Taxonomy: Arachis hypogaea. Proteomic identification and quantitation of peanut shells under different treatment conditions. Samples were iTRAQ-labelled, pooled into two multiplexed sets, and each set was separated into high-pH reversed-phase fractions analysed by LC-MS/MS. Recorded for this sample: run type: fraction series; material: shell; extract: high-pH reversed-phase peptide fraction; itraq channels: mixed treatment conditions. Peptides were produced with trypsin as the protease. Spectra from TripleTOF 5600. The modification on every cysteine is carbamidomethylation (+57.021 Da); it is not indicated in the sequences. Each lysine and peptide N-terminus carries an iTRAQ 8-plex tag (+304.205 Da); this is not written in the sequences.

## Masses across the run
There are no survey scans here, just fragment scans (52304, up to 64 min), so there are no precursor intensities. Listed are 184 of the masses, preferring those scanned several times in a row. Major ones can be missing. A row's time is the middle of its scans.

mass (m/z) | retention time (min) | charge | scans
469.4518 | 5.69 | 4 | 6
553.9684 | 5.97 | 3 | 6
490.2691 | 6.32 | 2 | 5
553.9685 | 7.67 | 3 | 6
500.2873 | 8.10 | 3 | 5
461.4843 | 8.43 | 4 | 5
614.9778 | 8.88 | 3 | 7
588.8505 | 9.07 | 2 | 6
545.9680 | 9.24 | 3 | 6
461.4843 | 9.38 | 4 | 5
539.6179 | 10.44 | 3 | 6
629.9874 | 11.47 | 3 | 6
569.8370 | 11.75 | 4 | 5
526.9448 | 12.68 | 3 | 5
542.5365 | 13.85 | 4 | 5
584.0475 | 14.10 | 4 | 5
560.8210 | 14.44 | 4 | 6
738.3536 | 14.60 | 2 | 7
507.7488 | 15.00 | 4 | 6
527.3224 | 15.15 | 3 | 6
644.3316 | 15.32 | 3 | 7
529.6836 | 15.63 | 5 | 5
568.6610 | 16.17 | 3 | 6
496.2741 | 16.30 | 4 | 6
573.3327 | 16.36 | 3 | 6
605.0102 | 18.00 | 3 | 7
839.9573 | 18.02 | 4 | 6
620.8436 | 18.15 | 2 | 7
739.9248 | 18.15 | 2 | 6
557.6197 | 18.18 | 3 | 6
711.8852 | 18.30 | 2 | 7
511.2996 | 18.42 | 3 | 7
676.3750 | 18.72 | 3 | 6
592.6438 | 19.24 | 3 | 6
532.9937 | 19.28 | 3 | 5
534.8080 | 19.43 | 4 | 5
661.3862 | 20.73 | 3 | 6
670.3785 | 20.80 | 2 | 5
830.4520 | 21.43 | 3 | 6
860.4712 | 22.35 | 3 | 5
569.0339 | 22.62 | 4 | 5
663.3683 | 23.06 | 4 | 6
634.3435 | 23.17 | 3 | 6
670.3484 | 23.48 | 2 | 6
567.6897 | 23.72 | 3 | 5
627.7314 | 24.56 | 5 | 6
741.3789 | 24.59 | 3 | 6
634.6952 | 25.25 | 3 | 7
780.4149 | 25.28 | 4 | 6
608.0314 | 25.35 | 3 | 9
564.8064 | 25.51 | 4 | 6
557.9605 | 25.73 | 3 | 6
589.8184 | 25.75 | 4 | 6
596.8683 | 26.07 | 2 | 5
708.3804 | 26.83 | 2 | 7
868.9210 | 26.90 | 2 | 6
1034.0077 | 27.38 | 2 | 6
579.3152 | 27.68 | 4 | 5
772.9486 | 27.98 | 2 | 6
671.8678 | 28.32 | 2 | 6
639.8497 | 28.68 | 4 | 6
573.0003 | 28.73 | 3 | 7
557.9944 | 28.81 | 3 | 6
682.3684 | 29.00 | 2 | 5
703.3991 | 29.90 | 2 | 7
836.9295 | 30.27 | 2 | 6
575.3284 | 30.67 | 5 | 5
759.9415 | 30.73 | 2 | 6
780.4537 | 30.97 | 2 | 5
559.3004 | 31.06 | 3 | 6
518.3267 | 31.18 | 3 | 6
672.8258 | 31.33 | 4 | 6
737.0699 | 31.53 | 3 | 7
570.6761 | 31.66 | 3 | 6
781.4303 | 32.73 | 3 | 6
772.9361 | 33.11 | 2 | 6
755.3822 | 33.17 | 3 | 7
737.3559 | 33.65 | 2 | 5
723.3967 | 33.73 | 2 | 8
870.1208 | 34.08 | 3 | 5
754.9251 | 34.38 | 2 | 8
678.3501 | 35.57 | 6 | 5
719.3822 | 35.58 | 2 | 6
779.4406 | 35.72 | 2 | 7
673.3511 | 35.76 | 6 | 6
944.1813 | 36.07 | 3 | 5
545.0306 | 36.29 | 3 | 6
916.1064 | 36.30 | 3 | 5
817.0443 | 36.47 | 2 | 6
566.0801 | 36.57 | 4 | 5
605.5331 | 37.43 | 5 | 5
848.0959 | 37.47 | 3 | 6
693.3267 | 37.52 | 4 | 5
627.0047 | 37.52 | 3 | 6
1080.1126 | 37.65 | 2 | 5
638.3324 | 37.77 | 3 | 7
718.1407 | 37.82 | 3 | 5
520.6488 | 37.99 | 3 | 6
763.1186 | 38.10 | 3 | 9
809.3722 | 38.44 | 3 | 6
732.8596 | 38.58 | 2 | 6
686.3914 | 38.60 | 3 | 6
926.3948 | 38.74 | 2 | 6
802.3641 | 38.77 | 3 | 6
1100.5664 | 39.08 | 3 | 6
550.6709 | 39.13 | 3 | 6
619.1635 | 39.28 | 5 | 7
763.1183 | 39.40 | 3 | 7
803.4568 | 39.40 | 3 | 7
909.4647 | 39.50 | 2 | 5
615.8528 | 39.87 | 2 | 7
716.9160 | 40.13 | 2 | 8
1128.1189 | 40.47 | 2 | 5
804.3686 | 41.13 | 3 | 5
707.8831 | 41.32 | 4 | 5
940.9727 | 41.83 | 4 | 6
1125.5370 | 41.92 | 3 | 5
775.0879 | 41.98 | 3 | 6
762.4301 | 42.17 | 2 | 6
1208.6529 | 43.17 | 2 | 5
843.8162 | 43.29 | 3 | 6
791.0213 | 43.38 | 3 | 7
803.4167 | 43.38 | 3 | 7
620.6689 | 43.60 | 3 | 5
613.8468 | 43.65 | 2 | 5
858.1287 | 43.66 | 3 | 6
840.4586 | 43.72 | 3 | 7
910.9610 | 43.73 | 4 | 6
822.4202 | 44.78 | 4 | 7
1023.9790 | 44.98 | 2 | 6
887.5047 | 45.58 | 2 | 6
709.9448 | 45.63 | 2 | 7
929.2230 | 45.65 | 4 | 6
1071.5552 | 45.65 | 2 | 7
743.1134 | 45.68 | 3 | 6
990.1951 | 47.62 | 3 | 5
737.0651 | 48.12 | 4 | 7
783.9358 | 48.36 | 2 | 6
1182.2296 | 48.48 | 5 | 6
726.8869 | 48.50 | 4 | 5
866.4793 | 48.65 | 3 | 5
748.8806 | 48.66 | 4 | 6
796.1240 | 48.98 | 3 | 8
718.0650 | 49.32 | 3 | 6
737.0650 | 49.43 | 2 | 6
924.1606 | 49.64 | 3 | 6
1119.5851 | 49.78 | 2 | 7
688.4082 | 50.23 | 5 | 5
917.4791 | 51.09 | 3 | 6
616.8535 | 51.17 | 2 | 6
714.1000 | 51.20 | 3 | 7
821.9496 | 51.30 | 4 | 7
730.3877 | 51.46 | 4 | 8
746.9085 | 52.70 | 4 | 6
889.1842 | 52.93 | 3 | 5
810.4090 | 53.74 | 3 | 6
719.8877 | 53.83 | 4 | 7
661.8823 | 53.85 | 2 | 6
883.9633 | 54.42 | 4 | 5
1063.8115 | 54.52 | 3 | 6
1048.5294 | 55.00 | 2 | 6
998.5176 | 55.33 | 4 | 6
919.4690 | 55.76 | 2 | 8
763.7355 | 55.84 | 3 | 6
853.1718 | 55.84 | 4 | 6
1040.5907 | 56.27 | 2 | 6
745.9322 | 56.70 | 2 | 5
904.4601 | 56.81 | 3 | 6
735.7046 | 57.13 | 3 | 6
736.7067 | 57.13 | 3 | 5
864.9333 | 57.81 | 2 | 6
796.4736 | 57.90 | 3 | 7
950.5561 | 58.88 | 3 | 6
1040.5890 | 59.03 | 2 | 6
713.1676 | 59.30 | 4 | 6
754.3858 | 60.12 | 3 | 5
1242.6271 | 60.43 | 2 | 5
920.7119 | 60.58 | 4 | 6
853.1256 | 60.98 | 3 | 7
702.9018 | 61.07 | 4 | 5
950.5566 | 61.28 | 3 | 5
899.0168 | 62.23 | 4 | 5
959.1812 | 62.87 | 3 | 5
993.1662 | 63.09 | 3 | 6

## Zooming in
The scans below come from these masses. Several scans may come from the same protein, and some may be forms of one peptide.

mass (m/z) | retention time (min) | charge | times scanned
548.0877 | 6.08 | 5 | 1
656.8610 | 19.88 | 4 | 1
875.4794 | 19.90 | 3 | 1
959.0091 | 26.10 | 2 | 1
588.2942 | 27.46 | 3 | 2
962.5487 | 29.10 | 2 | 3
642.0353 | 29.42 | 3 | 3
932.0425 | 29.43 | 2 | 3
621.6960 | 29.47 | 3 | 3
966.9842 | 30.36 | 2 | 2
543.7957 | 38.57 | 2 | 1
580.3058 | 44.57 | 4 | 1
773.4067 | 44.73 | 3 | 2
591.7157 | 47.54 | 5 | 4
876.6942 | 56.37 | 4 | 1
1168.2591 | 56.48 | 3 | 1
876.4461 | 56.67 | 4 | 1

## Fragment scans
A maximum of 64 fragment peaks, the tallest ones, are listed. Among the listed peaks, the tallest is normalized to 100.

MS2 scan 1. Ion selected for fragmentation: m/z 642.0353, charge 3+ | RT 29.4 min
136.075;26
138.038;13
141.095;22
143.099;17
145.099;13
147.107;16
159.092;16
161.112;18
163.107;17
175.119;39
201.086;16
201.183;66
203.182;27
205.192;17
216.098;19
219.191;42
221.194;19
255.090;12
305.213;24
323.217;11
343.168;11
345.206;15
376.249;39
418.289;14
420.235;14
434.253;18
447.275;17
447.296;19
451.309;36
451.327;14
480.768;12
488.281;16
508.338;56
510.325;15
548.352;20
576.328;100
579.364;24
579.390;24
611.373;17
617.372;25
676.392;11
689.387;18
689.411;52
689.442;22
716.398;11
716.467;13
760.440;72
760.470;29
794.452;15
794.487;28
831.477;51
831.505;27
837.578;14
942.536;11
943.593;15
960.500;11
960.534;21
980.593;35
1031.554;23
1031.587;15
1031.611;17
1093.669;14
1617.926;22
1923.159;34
Peak assignments:
  508.338 y2 +GK
  794.452 y5 +SQA
  447.275 y6(2+) +V
  376.249 b1 +A
  576.328 b3 +AE
  689.411 b4 +L
  760.440 b5 +A
  831.477 b6 +A
  960.534 b7 +E
  1031.554 b8 +A
  942.536 b7-18
  305.213 intact tag
Shortlist: {"AAELAAEAVSQAGK": "almost certain, 99%"}
From: Agenet domain-containing protein (Ahy_B05g078990, A0A444Z8R7)

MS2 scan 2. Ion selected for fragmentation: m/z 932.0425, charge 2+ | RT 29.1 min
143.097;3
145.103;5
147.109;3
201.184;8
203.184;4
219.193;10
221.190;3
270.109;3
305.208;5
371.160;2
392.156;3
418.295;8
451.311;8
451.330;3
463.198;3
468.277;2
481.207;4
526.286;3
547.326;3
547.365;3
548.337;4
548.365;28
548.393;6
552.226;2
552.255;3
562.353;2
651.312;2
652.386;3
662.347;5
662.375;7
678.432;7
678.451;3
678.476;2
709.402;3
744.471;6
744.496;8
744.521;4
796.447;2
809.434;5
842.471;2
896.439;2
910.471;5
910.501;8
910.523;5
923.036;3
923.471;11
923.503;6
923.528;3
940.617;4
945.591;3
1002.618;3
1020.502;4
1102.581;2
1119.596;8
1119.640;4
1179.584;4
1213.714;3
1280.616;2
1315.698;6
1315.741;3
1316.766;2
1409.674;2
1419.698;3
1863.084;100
Peak assignments:
  451.311 y1 +K
  548.365 y2 +P
  744.496 y4 +PV
  940.617 y6 +PV
  1316.766 y9 +DFN
  418.295 b1 +I
  662.375 b3 +ED
  809.434 b4 +F
  923.471 b5 +N
  1119.596 b7 +PV
  1315.741 b9 +PV
  1102.581 b7-17
  923.036 precursor-18(2+)
  923.528 precursor-17(2+)
  1863.084 precursor
Shortlist: {"IEDFNPVPVPK": "almost certain, 99%"}
From: HP domain-containing protein (Ahy_A04g020442, A0A445DHP5)

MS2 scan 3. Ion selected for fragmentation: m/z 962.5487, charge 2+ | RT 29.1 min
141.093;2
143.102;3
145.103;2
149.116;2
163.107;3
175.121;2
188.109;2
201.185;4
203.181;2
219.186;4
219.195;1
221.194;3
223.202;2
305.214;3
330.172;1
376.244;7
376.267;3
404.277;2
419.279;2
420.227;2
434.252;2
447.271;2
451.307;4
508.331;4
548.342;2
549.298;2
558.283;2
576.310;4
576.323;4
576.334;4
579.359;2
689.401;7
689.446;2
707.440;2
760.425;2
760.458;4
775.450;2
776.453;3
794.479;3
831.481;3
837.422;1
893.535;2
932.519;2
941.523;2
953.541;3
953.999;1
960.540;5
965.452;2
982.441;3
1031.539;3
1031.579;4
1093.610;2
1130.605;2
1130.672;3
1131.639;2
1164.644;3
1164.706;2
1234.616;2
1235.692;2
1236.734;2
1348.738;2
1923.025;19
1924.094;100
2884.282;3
Same neutral mass as scan 1, in a different charge state and at about the same time. Recurring here: scan 1's b1, b3, b4, b6, b7 and y2.
Peak assignments:
  508.331 y2 +GK
  707.440 y4 +QA
  794.479 y5 +S
  893.535 y6 +V
  1093.610 y8 +EA
  1164.644 y9 +A
  1235.692 y10 +A
  376.244 b1 +A
  576.334 b3 +AE
  689.401 b4 +L
  760.458 b5 +A
  831.481 b6 +A
  960.540 b7 +E
  1031.579 b8 +A
  776.453 y5-18
  548.342 a3
  953.541 precursor-18(2+)
  1924.094 precursor
  305.214 intact tag
Shortlist: {"AAELAAEAVSQAGK": "almost certain, 99%"}
From: Agenet domain-containing protein (Ahy_B05g078990, A0A444Z8R7)

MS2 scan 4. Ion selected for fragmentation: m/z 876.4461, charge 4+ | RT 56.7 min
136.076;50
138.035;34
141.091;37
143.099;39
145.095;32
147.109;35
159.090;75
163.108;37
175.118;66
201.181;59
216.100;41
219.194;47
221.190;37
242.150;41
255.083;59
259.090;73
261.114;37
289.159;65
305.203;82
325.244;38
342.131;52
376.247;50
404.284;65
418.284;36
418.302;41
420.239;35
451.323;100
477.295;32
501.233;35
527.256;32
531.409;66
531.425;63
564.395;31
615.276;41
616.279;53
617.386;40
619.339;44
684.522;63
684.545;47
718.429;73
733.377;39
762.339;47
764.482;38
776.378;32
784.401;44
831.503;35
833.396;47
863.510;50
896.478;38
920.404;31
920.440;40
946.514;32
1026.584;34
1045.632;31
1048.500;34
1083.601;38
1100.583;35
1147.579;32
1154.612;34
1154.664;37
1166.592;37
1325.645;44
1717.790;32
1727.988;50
Peak assignments:
  175.118 y1 +R
  289.159 y3 +GG
  501.233 y5 +PD
  615.276 y7 +GG
  762.339 y8 +F
  833.396 y9 +A
  920.404 y10 +S
  376.247 b1 +A
  617.386 b3 +QI
  863.510 b5 +FV
  1026.584 b6 +Y
  1083.601 b7 +G
  1154.664 b8 +A
  136.076 imm Y
Shortlist: {"AQIFVYGALIQGTAPDEPYMISAFGGPDGGR": "highly likely, 90%"}
From: Agenet domain-containing protein (Ahy_B05g078990, A0A444Z8R7)

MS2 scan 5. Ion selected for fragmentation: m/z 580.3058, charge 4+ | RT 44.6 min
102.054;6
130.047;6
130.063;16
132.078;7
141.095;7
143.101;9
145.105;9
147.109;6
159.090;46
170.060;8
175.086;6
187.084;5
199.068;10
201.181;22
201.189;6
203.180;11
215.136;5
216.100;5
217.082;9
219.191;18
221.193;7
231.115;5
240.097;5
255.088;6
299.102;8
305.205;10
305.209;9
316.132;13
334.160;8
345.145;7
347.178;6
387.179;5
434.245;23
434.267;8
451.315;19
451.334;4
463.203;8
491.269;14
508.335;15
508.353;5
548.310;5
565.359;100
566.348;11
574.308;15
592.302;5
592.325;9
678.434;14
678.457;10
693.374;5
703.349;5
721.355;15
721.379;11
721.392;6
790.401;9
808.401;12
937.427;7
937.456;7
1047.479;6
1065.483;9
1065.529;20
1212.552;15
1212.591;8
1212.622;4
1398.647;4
Peak assignments:
  451.315 y1 +K
  508.335 y2 +G
  565.359 y3 +G
  678.434 y4 +L
  434.245 b1 +E
  491.269 b2 +G
  592.325 b3 +T
  721.379 b4 +E
  808.401 b5 +S
  937.427 b6 +E
  1065.483 b7 +Q
  1212.552 b8 +F
  1398.647 b9 +W
  574.308 b3-18
  703.349 b4-18
  790.401 b5-18
  1047.479 b7-18
  199.068 internal ES-18
  217.082 internal ES
  102.054 imm E
  159.090 imm W
  305.209 intact tag
Shortlist: {"EGTESEQFWELLGGK": "almost certain, 99%"}
From: HP domain-containing protein (Ahy_A04g020442, A0A445DHP5)

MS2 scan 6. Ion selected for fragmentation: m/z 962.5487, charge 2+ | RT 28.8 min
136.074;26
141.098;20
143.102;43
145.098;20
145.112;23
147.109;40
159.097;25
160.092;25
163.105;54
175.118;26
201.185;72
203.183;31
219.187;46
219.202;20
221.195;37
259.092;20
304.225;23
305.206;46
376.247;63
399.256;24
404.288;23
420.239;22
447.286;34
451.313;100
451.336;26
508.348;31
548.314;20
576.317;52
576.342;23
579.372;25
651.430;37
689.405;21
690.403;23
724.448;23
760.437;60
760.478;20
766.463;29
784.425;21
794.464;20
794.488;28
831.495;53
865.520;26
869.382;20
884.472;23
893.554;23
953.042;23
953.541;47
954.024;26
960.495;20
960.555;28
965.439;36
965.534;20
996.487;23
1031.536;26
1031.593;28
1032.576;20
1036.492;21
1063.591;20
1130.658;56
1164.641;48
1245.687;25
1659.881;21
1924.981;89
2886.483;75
Same precursor as scan 3 and at about the same time. The peaks in common include scan 3's b1, b4, b6, y5 and y9.
Peak assignments:
  451.313 y1 +K
  508.348 y2 +G
  579.372 y3 +A
  794.464 y5 +SQ
  1164.641 y9
  376.247 b1 +A
  447.286 b2 +A
  576.317 b3 +E
  689.405 b4 +L
  760.437 b5 +A
  831.495 b6 +A
  1130.658 b9 +EAV
  690.403 y4-17
  953.541 precursor-18(2+)
  954.024 precursor-17(2+)
Shortlist: {"AAELAAEAVSQAGK": "almost certain, 99%"}
From: Agenet domain-containing protein (Ahy_B05g078990, A0A444Z8R7)

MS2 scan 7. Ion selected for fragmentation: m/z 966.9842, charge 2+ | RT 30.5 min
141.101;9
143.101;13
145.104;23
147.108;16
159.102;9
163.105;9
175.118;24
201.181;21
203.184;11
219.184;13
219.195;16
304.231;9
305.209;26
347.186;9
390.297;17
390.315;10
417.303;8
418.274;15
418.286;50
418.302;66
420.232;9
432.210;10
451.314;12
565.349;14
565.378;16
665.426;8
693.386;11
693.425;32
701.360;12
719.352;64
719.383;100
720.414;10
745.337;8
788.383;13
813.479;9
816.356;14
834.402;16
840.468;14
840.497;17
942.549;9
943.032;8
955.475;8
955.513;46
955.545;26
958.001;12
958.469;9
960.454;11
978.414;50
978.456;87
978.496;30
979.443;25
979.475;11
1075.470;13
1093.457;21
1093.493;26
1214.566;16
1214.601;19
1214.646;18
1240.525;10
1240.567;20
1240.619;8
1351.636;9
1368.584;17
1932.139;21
Peak assignments:
  175.118 y1 +R
  834.402 y7
  978.456 y9 +GS
  1093.493 y10 +N[Deamidated]
  1240.525 y11 +F
  1368.584 y12 +Q
  418.302 b1 +I
  693.425 b3 +FQ
  840.497 b4 +F
  955.513 b5 +N[Deamidated]
  1214.601 b8 +GSN[Deamidated]
  701.360 y6-18
  960.454 y9-18
  1075.470 y10-18
  390.297 a1
  665.426 a3
  958.469 precursor-17(2+)
Shortlist: {"IFQFN[Deamidated]GSN[Deamidated]SSIQER": "almost certain, 99%"}
From: HP domain-containing protein (Ahy_A04g020442, A0A445DHP5)

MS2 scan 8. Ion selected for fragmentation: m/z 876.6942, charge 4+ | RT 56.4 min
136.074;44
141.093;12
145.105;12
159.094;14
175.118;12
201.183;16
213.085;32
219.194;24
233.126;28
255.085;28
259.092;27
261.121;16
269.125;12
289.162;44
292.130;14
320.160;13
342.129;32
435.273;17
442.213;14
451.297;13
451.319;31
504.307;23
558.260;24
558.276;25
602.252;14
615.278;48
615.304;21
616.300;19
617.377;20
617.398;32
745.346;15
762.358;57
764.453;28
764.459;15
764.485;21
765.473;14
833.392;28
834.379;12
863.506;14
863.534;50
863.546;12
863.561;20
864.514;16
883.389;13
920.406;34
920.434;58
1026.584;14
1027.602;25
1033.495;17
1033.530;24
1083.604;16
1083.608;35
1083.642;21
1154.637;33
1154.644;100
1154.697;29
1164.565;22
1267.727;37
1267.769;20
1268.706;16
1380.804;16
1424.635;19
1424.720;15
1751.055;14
Peak assignments:
  175.118 y1 +R
  289.162 y3 +GG
  558.260 y6 +GPD
  615.278 y7 +G
  762.358 y8 +F
  833.392 y9 +A
  920.434 y10 +S
  1033.495 y11 +I
  1164.565 y12 +M
  1424.635 y14 +PY
  883.389 y17(2+) +PDE
  504.307 b2 +AQ
  617.398 b3 +I
  764.459 b4 +F
  863.534 b5 +V
  1026.584 b6 +Y
  1083.608 b7 +G
  1154.644 b8 +A
  1267.727 b9 +L
  1380.804 b10 +I
  213.085 internal PD
  233.126 internal PY-28
  261.121 internal PY
  292.130 internal YGA
  320.160 internal VYG
  342.129 internal PDE
  136.074 imm Y
Shortlist: {"AQIFVYGALIQGTAPDEPYMISAFGGPDGGR via the M+1 peak": "highly likely, 95%"}
From: Agenet domain-containing protein (Ahy_B05g078990, A0A444Z8R7)

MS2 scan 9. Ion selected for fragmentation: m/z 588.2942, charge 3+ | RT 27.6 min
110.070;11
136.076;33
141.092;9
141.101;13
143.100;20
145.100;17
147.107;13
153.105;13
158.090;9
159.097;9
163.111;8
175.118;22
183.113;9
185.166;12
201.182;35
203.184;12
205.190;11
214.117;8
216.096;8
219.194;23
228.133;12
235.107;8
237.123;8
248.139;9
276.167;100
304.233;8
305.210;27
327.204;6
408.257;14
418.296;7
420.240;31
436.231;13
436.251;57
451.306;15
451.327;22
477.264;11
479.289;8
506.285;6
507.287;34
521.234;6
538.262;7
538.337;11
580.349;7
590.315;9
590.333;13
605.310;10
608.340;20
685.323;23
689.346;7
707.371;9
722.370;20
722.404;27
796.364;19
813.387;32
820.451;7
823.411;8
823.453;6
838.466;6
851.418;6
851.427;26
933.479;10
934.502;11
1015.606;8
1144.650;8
Peak assignments:
  175.118 y1 +R
  276.167 y2 +T
  538.262 y4 +FD
  685.323 y5 +F
  813.387 y6 +Q
  436.251 b1 +M
  507.287 b2 +A
  608.340 b3 +T
  722.370 b4 +N
  851.427 b5 +E
  158.090 y1-17
  521.234 y4-17
  796.364 y6-17
  590.333 b3-18
  933.479 b6-17
  408.257 a1
  479.289 a2
  580.349 a3
  216.096 internal TN
  228.133 internal VQ
  305.210 intact tag
Shortlist: {"MATNEVQFFDTR": "almost certain, 99%"}
From: Eukaryotic translation initiation factor 2A (Ahy_B10g102878, A0A444X2Q7)

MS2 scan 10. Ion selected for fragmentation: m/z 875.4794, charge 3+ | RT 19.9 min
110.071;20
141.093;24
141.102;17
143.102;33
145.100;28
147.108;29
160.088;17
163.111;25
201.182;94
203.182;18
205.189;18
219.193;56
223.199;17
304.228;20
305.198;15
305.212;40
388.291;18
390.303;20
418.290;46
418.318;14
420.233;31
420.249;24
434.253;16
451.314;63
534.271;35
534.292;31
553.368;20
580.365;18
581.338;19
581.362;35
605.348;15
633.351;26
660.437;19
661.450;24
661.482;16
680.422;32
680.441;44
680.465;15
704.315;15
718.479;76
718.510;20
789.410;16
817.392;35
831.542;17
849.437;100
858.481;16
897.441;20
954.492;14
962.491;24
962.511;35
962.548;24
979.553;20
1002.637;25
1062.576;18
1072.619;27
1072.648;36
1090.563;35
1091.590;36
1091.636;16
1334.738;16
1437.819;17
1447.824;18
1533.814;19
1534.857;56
Peak assignments:
  451.314 y1 +K
  718.479 y4 +PGL
  1002.637 y7 +GNL
  1437.819 y12
  1534.857 y13 +P
  420.233 b1 +D
  534.292 b2 +N
  633.351 b3 +V
  849.437 b5 +TD
  962.511 b6 +L
  1090.563 b7 +Q
  897.441 b15(2+)
  605.348 a3
  1062.576 a7
  110.071 imm H
  305.212 intact tag
Shortlist: {"DNVTDLQPPGGSHGNLPGLK": "almost certain, 99%"}
From: Agenet domain-containing protein (Ahy_B05g078990, A0A444Z8R7)

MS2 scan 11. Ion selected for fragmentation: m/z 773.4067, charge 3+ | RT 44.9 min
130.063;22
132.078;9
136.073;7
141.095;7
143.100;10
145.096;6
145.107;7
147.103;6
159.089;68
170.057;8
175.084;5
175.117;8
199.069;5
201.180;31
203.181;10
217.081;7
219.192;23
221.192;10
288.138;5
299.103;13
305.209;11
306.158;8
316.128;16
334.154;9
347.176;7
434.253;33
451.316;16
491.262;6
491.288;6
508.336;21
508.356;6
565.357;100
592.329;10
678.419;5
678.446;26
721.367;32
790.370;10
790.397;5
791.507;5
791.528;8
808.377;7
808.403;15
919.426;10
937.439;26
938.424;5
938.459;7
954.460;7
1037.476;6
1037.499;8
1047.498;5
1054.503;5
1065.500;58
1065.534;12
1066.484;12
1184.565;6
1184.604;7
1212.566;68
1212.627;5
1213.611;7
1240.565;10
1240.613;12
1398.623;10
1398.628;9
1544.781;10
Same neutral mass as scan 5, at another charge and at about the same time. Shared peaks include scan 5's b6, b7, b8, b9, y1, y2, y3 and y4.
Peak assignments:
  451.316 y1 +K
  508.336 y2 +G
  565.357 y3 +G
  678.446 y4 +L
  791.528 y5 +L
  434.253 b1 +E
  592.329 b3 +GT
  721.367 b4 +E
  808.403 b5 +S
  937.439 b6 +E
  1065.500 b7 +Q
  1212.566 b8 +F
  1398.628 b9 +W
  790.397 b5-18
  919.426 b6-18
  1047.498 b7-18
  1037.499 a7
  1184.565 a8
  199.069 internal ES-18
  217.081 internal ES
  306.158 internal FW-28
  316.128 internal WE
  334.154 internal FW
  159.089 imm W
Shortlist: {"EGTESEQFWELLGGK": "almost certain, 99%"}
From: HP domain-containing protein (Ahy_A04g020442, A0A445DHP5)

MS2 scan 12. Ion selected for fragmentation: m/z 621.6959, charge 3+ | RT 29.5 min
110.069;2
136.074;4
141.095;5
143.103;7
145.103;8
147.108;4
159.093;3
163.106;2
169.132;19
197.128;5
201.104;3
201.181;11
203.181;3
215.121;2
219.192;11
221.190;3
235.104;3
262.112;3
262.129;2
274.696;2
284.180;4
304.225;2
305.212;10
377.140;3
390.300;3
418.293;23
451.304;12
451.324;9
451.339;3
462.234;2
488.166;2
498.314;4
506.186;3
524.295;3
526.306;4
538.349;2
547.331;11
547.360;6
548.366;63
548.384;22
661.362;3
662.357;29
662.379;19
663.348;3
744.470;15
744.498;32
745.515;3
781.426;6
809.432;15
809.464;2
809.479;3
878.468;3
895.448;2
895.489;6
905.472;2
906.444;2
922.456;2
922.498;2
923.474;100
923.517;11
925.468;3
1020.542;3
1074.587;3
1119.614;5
The same neutral mass as scan 2, in a different charge state and at about the same time. Recurring here: that scan's b1, b4, b5, b7, y2 and y4.
Peak assignments:
  451.324 y1 +K
  548.366 y2 +P
  744.498 y4 +PV
  418.293 b1 +I
  547.331 b2 +E
  662.357 b3 +D
  809.432 b4 +F
  923.474 b5 +N
  1020.542 b6 +P
  1119.614 b7 +V
  905.472 b5-18
  906.444 b5-17
  390.300 a1
  169.132 internal PV-28
  197.128 internal PV
  506.186 internal EDFN
  305.212 intact tag
Shortlist: {"IEDFNPVPVPK": "almost certain, 99%"}
From: HP domain-containing protein (Ahy_A04g020442, A0A445DHP5)

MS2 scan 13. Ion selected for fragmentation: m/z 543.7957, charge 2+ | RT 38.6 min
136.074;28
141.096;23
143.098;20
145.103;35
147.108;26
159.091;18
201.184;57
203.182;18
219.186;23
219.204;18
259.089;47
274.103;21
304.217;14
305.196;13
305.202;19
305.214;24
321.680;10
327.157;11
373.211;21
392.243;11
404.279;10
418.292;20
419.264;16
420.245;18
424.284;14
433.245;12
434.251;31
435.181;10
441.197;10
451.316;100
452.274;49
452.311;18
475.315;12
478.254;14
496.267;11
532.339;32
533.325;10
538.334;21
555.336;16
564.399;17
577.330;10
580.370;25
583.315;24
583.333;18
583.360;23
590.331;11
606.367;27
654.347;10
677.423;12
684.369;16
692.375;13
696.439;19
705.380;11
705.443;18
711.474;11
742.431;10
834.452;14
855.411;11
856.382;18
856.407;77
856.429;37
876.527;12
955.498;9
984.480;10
Peak assignments:
  452.274 b1 +F
  583.315 b2 +M
  684.369 b3 +T
  856.407 b5 +GD
  955.498 b6 +V
  424.284 a1
  555.336 a2
Shortlist: {"FMTGDVL": "highly likely, 95%"}
From: Protein kinase domain-containing protein (Ahy_B05g078709, A0A444Z7T2)

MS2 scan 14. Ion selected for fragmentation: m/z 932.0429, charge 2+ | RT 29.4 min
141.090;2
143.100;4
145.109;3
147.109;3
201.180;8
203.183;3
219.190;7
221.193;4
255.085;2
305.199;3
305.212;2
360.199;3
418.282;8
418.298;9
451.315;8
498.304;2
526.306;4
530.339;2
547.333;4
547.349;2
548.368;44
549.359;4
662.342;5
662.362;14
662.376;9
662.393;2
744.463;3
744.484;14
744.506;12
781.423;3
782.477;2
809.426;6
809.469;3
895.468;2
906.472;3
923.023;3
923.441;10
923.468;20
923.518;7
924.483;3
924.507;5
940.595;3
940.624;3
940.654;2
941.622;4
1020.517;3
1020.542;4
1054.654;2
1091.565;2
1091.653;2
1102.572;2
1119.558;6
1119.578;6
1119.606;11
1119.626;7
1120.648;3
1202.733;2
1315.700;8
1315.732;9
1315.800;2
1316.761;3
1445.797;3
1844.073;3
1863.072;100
Same precursor as scan 2 and at about the same time. Recurring here: scan 2's b5, b7, b9, y1, y2, y4, y6 and y9.
Peak assignments:
  451.315 y1 +K
  548.368 y2 +P
  744.484 y4 +PV
  940.624 y6 +PV
  1054.654 y7 +N
  1316.761 y9 +DF
  1445.797 y10 +E
  418.298 b1 +I
  547.333 b2 +E
  662.362 b3 +D
  809.426 b4 +F
  923.468 b5 +N
  1020.542 b6 +P
  1119.606 b7 +V
  1315.732 b9 +PV
  1102.572 b7-17
  923.023 precursor-18(2+)
  923.518 precursor-17(2+)
  1863.072 precursor
  305.212 intact tag
Shortlist: {"IEDFNPVPVPK": "almost certain, 99%"}
From: HP domain-containing protein (Ahy_A04g020442, A0A445DHP5)

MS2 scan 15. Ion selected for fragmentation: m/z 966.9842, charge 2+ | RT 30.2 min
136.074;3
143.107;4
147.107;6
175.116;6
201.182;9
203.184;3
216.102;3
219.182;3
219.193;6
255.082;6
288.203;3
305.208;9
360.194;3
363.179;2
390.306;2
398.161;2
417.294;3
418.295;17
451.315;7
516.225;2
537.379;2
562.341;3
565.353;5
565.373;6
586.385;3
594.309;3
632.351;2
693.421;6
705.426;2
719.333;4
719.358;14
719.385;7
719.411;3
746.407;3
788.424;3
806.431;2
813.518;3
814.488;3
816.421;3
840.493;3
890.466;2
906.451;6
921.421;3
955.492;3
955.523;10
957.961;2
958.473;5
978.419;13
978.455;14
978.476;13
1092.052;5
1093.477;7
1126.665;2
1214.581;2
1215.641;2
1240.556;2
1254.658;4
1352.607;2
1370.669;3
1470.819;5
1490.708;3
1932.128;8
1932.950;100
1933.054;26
Same precursor as scan 7 and at about the same time. The peaks in common include that scan's b1, b3, b4, b5, b8, y1, y9 and y10.
Peak assignments:
  175.116 y1 +R
  719.358 y6
  921.421 y8 +SN[Deamidated]
  978.455 y9 +G
  1093.477 y10 +N[Deamidated]
  1240.556 y11 +F
  418.295 b1 +I
  565.373 b2 +F
  693.421 b3 +Q
  840.493 b4 +F
  955.523 b5 +N[Deamidated]
  1214.581 b8 +GSN[Deamidated]
  1370.669 b10-18
  390.306 a1
  537.379 a2
  957.961 precursor-18(2+)
  958.473 precursor-17(2+)
  1932.950 precursor
Shortlist: {"IFQFN[Deamidated]GSN[Deamidated]SSIQER": "almost certain, 99%"}
From: HP domain-containing protein (Ahy_A04g020442, A0A445DHP5)

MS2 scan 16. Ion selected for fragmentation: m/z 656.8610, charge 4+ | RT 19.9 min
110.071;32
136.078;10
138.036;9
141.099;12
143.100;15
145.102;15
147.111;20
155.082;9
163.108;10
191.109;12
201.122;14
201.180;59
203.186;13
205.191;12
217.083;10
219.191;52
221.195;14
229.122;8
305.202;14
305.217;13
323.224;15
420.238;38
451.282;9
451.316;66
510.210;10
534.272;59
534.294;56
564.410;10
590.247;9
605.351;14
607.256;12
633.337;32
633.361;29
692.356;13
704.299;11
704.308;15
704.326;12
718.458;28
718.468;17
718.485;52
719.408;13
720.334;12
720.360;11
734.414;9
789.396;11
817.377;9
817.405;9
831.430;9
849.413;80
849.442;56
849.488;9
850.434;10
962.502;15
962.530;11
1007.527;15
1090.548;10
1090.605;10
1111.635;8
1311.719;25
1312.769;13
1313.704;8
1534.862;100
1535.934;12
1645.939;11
The same neutral mass as scan 10, in a different charge state and at about the same time. The peaks in common include that scan's b1, b3, b6, b7, y1, y4 and y13.
Peak assignments:
  451.316 y1 +K
  564.410 y2 +L
  718.485 y4 +PG
  719.408 y12(2+)
  1534.862 y13 +P
  420.238 b1 +D
  534.272 b2 +N
  633.361 b3 +V
  849.413 b5 +TD
  962.502 b6 +L
  1090.548 b7 +Q
  831.430 b5-18
  605.351 a3
  110.071 imm H
Shortlist: {"DNVTDLQPPGGSHGNLPGLK": "almost certain, 99%"}
From: Agenet domain-containing protein (Ahy_B05g078990, A0A444Z8R7)

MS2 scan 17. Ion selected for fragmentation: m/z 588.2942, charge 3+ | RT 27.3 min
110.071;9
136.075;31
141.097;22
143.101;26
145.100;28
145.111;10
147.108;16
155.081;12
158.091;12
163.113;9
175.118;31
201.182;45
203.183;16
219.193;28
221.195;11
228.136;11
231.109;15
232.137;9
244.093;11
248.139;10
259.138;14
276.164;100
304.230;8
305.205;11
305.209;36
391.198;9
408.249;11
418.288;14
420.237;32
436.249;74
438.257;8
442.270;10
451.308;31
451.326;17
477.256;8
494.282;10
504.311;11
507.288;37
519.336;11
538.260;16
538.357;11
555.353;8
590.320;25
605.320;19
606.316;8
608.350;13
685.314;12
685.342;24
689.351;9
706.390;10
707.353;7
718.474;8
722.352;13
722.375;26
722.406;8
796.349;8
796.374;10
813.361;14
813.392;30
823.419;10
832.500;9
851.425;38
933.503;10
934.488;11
The same precursor as scan 9 and at about the same time. Shared peaks include that scan's b1, b2, b4, b5, y1, y2, y4 and y6.
Peak assignments:
  175.118 y1 +R
  276.164 y2 +T
  391.198 y3 +D
  538.260 y4 +F
  685.342 y5 +F
  813.392 y6 +Q
  436.249 b1 +M
  507.288 b2 +A
  722.375 b4 +TN
  851.425 b5 +E
  158.091 y1-17
  259.138 y2-17
  796.374 y6-17
  590.320 b3-18
  305.209 intact tag
Shortlist: {"MATNEVQFFDTR": "almost certain, 99%"}
From: Eukaryotic translation initiation factor 2A (Ahy_B10g102878, A0A444X2Q7)

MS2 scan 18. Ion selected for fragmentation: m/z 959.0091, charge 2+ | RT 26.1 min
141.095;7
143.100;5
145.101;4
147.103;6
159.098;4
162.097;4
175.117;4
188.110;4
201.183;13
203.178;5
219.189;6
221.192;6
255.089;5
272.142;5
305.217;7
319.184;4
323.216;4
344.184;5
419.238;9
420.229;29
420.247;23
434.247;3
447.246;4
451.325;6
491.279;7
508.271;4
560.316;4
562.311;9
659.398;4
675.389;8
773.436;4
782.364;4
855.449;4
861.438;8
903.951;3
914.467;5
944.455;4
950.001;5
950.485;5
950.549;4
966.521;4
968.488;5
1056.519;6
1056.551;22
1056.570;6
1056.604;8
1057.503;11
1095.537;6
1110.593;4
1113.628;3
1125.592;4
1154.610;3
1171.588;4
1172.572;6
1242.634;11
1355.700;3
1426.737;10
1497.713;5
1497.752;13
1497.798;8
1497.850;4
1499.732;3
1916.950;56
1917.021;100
Peak assignments:
  175.117 y1 +R
  560.316 y5
  1056.551 y9
  1171.588 y10 +N[Deamidated]
  1242.634 y11 +A
  1355.700 y12 +I
  1426.737 y13 +A
  1497.752 y14 +A
  420.247 b1 +N[Deamidated]
  491.279 b2 +A
  562.311 b3 +A
  675.389 b4 +I
  950.001 precursor-18(2+)
  950.485 precursor-17(2+)
Shortlist: {"N[Deamidated]AAIAN[Deamidated]SYFVASINR": "almost certain, 99%"}
From: Beta-ureidopropionase (Ahy_A03g011825, A0A445DRU5)

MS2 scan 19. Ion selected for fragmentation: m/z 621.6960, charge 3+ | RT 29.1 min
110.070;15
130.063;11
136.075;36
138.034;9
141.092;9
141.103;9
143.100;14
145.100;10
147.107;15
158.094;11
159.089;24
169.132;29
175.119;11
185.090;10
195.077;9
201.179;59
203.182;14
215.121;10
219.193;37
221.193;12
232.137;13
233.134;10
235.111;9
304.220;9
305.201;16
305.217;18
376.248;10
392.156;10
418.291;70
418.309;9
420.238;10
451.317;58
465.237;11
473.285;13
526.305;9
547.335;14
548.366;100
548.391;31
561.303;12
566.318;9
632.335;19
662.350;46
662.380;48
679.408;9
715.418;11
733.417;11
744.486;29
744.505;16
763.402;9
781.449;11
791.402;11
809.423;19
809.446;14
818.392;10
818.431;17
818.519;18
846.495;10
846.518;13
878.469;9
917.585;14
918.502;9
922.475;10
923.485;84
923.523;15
Same precursor as scan 12 and at about the same time. The peaks in common include that scan's b1, b2, b3, b4, b5, y1, y2 and y4.
Peak assignments:
  451.317 y1 +K
  548.366 y2 +P
  744.486 y4 +PV
  418.291 b1 +I
  547.335 b2 +E
  662.350 b3 +D
  809.446 b4 +F
  923.485 b5 +N
  791.402 b4-18
Shortlist: {"IEDFNPVPVPK": "almost certain, 99%"}
From: HP domain-containing protein (Ahy_A04g020442, A0A445DHP5)

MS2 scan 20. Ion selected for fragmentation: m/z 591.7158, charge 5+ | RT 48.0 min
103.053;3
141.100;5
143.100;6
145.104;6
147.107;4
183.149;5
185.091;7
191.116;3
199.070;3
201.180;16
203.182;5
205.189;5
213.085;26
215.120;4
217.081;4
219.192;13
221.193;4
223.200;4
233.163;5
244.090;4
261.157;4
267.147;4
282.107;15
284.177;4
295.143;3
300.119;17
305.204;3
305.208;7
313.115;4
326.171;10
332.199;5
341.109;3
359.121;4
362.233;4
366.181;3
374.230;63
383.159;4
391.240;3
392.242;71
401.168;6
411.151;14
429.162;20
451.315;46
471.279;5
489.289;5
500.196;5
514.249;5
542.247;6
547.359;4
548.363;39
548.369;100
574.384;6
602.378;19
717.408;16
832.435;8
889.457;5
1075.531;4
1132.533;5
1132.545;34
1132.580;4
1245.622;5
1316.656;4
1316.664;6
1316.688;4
Peak assignments: none
Shortlist: not identified

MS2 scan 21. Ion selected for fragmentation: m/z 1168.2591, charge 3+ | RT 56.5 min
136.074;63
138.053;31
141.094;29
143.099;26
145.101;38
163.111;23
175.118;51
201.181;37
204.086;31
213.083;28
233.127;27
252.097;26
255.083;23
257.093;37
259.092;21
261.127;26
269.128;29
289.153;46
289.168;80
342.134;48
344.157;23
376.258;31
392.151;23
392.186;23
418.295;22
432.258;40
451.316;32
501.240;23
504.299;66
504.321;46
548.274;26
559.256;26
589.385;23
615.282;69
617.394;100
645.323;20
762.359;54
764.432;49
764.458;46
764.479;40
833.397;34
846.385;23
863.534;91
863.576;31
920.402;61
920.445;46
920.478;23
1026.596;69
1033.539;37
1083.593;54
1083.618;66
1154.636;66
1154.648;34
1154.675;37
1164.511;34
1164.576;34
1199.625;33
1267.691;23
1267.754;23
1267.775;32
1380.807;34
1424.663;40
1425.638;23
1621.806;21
Same neutral mass as scan 4, in a different charge state and at about the same time. Shared peaks include that scan's b6, b7, b8, y1, y3, y5, y7 and y9.
Peak assignments:
  175.118 y1 +R
  289.168 y3 +GG
  501.240 y5 +PD
  615.282 y7 +GG
  762.359 y8 +F
  833.397 y9 +A
  1424.663 y14
  504.299 b2 +AQ
  617.394 b3 +I
  764.458 b4 +F
  863.534 b5 +V
  1026.596 b6 +Y
  1083.618 b7 +G
  1154.648 b8 +A
  1267.754 b9 +L
  1380.807 b10 +I
  136.074 imm Y
Shortlist: {"AQIFVYGALIQGTAPDEPYMISAFGGPDGGR": "almost certain, 99%"}
From: Agenet domain-containing protein (Ahy_B05g078990, A0A444Z8R7)

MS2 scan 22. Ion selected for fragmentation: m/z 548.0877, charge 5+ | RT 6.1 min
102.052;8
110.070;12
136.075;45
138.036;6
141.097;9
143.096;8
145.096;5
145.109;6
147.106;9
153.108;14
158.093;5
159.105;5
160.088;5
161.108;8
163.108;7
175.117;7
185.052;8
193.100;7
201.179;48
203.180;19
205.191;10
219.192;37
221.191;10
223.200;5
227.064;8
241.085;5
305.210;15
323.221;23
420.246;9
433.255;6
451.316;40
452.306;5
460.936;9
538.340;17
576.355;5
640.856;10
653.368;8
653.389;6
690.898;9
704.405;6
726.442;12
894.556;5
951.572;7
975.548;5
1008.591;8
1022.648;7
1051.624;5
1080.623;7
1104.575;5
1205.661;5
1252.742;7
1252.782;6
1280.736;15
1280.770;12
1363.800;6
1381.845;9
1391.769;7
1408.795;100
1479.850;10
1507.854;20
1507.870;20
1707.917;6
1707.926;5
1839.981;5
Peak assignments:
  451.316 y1 +K
  538.340 y2 +S
  653.368 y3 +D
  1022.648 b3 +RKE
  576.355 b4(2+) +E
  1280.736 b5 +E
  1408.795 b6 +Q
  1507.870 b7 +V
  1839.981 b10 +MSN
  1391.769 b6-17
  1707.926 b9-18
  1252.742 a5
  305.210 intact tag
Shortlist: {"RKEEEQVMSNEDDSK": "almost certain, 99%"}
From: Beta-ureidopropionase (Ahy_A03g011825, A0A445DRU5)

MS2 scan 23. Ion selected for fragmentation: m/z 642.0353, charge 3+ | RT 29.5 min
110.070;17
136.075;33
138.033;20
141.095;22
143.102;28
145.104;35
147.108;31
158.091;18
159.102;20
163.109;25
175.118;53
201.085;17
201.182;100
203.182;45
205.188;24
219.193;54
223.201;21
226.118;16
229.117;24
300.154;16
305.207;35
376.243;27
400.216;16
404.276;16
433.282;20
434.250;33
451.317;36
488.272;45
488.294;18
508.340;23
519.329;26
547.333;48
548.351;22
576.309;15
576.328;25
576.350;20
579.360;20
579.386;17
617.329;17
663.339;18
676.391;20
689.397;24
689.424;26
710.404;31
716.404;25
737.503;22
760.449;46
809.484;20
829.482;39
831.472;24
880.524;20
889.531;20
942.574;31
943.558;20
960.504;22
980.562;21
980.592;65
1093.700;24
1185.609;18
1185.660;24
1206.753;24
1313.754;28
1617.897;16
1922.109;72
The same precursor as scan 1 and at about the same time. The peaks in common include scan 1's b1, b3, b4, b5, b6 and y2.
Peak assignments:
  451.317 y1 +K
  508.340 y2 +G
  579.386 y3 +A
  376.243 b1 +A
  576.328 b3 +AE
  689.424 b4 +L
  760.449 b5 +A
  831.472 b6 +A
Shortlist: {"AAELAAEAVSQAGK": "highly likely, 90%"}
From: Agenet domain-containing protein (Ahy_B05g078990, A0A444Z8R7)

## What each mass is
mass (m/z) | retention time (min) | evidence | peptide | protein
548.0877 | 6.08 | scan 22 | RKEEEQVMSNEDDSK | Beta-ureidopropionase (A0A445DRU5)
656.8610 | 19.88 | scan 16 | DNVTDLQPPGGSHGNLPGLK | Agenet domain-containing protein (A0A444Z8R7)
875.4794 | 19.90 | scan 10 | DNVTDLQPPGGSHGNLPGLK | Agenet domain-containing protein (A0A444Z8R7)
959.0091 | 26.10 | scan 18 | N[Deamidated]AAIAN[Deamidated]SYFVASINR | Beta-ureidopropionase (A0A445DRU5)
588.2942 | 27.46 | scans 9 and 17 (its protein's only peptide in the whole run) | MATNEVQFFDTR | Eukaryotic translation initiation factor 2A (A0A444X2Q7) (rests on one peptide)
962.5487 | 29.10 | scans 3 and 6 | AAELAAEAVSQAGK | Agenet domain-containing protein (A0A444Z8R7)
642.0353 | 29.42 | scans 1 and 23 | AAELAAEAVSQAGK | Agenet domain-containing protein (A0A444Z8R7)
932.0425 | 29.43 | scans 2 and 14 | IEDFNPVPVPK | HP domain-containing protein (A0A445DHP5)
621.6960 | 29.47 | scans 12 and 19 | IEDFNPVPVPK | HP domain-containing protein (A0A445DHP5)
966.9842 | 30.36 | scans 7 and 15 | IFQFN[Deamidated]GSN[Deamidated]SSIQER | HP domain-containing protein (A0A445DHP5)
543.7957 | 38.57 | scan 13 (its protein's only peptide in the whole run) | FMTGDVL | Protein kinase domain-containing protein (A0A444Z7T2) (rests on one peptide)
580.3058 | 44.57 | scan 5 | EGTESEQFWELLGGK | HP domain-containing protein (A0A445DHP5)
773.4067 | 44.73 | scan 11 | EGTESEQFWELLGGK | HP domain-containing protein (A0A445DHP5)
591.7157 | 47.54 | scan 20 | unknown | -
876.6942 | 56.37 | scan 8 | AQIFVYGALIQGTAPDEPYMISAFGGPDGGR via the M+1 peak | Agenet domain-containing protein (A0A444Z8R7)
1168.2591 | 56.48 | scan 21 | AQIFVYGALIQGTAPDEPYMISAFGGPDGGR | Agenet domain-containing protein (A0A444Z8R7)
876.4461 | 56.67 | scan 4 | AQIFVYGALIQGTAPDEPYMISAFGGPDGGR | Agenet domain-containing protein (A0A444Z8R7)

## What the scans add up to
- Scans 1, 3, 4, 6, 8, 10, 16, 21 and 23: 3 peptides of Agenet domain-containing protein (Ahy_B05g078990, A0A444Z8R7). These scans cover residues 171-190, 1000-1030 and 1485-1498 of its 2097 residues.
- Scans 2, 5, 7, 11, 12, 14, 15 and 19: 3 peptides of HP domain-containing protein (Ahy_A04g020442, A0A445DHP5). These scans cover residues 25-35, 172-185 and 588-602 of its 975 residues.
- Scans 18 and 22: 2 peptides of Beta-ureidopropionase (Ahy_A03g011825, A0A445DRU5). These scans cover residues 6-20 and 296-310 of its 520 residues.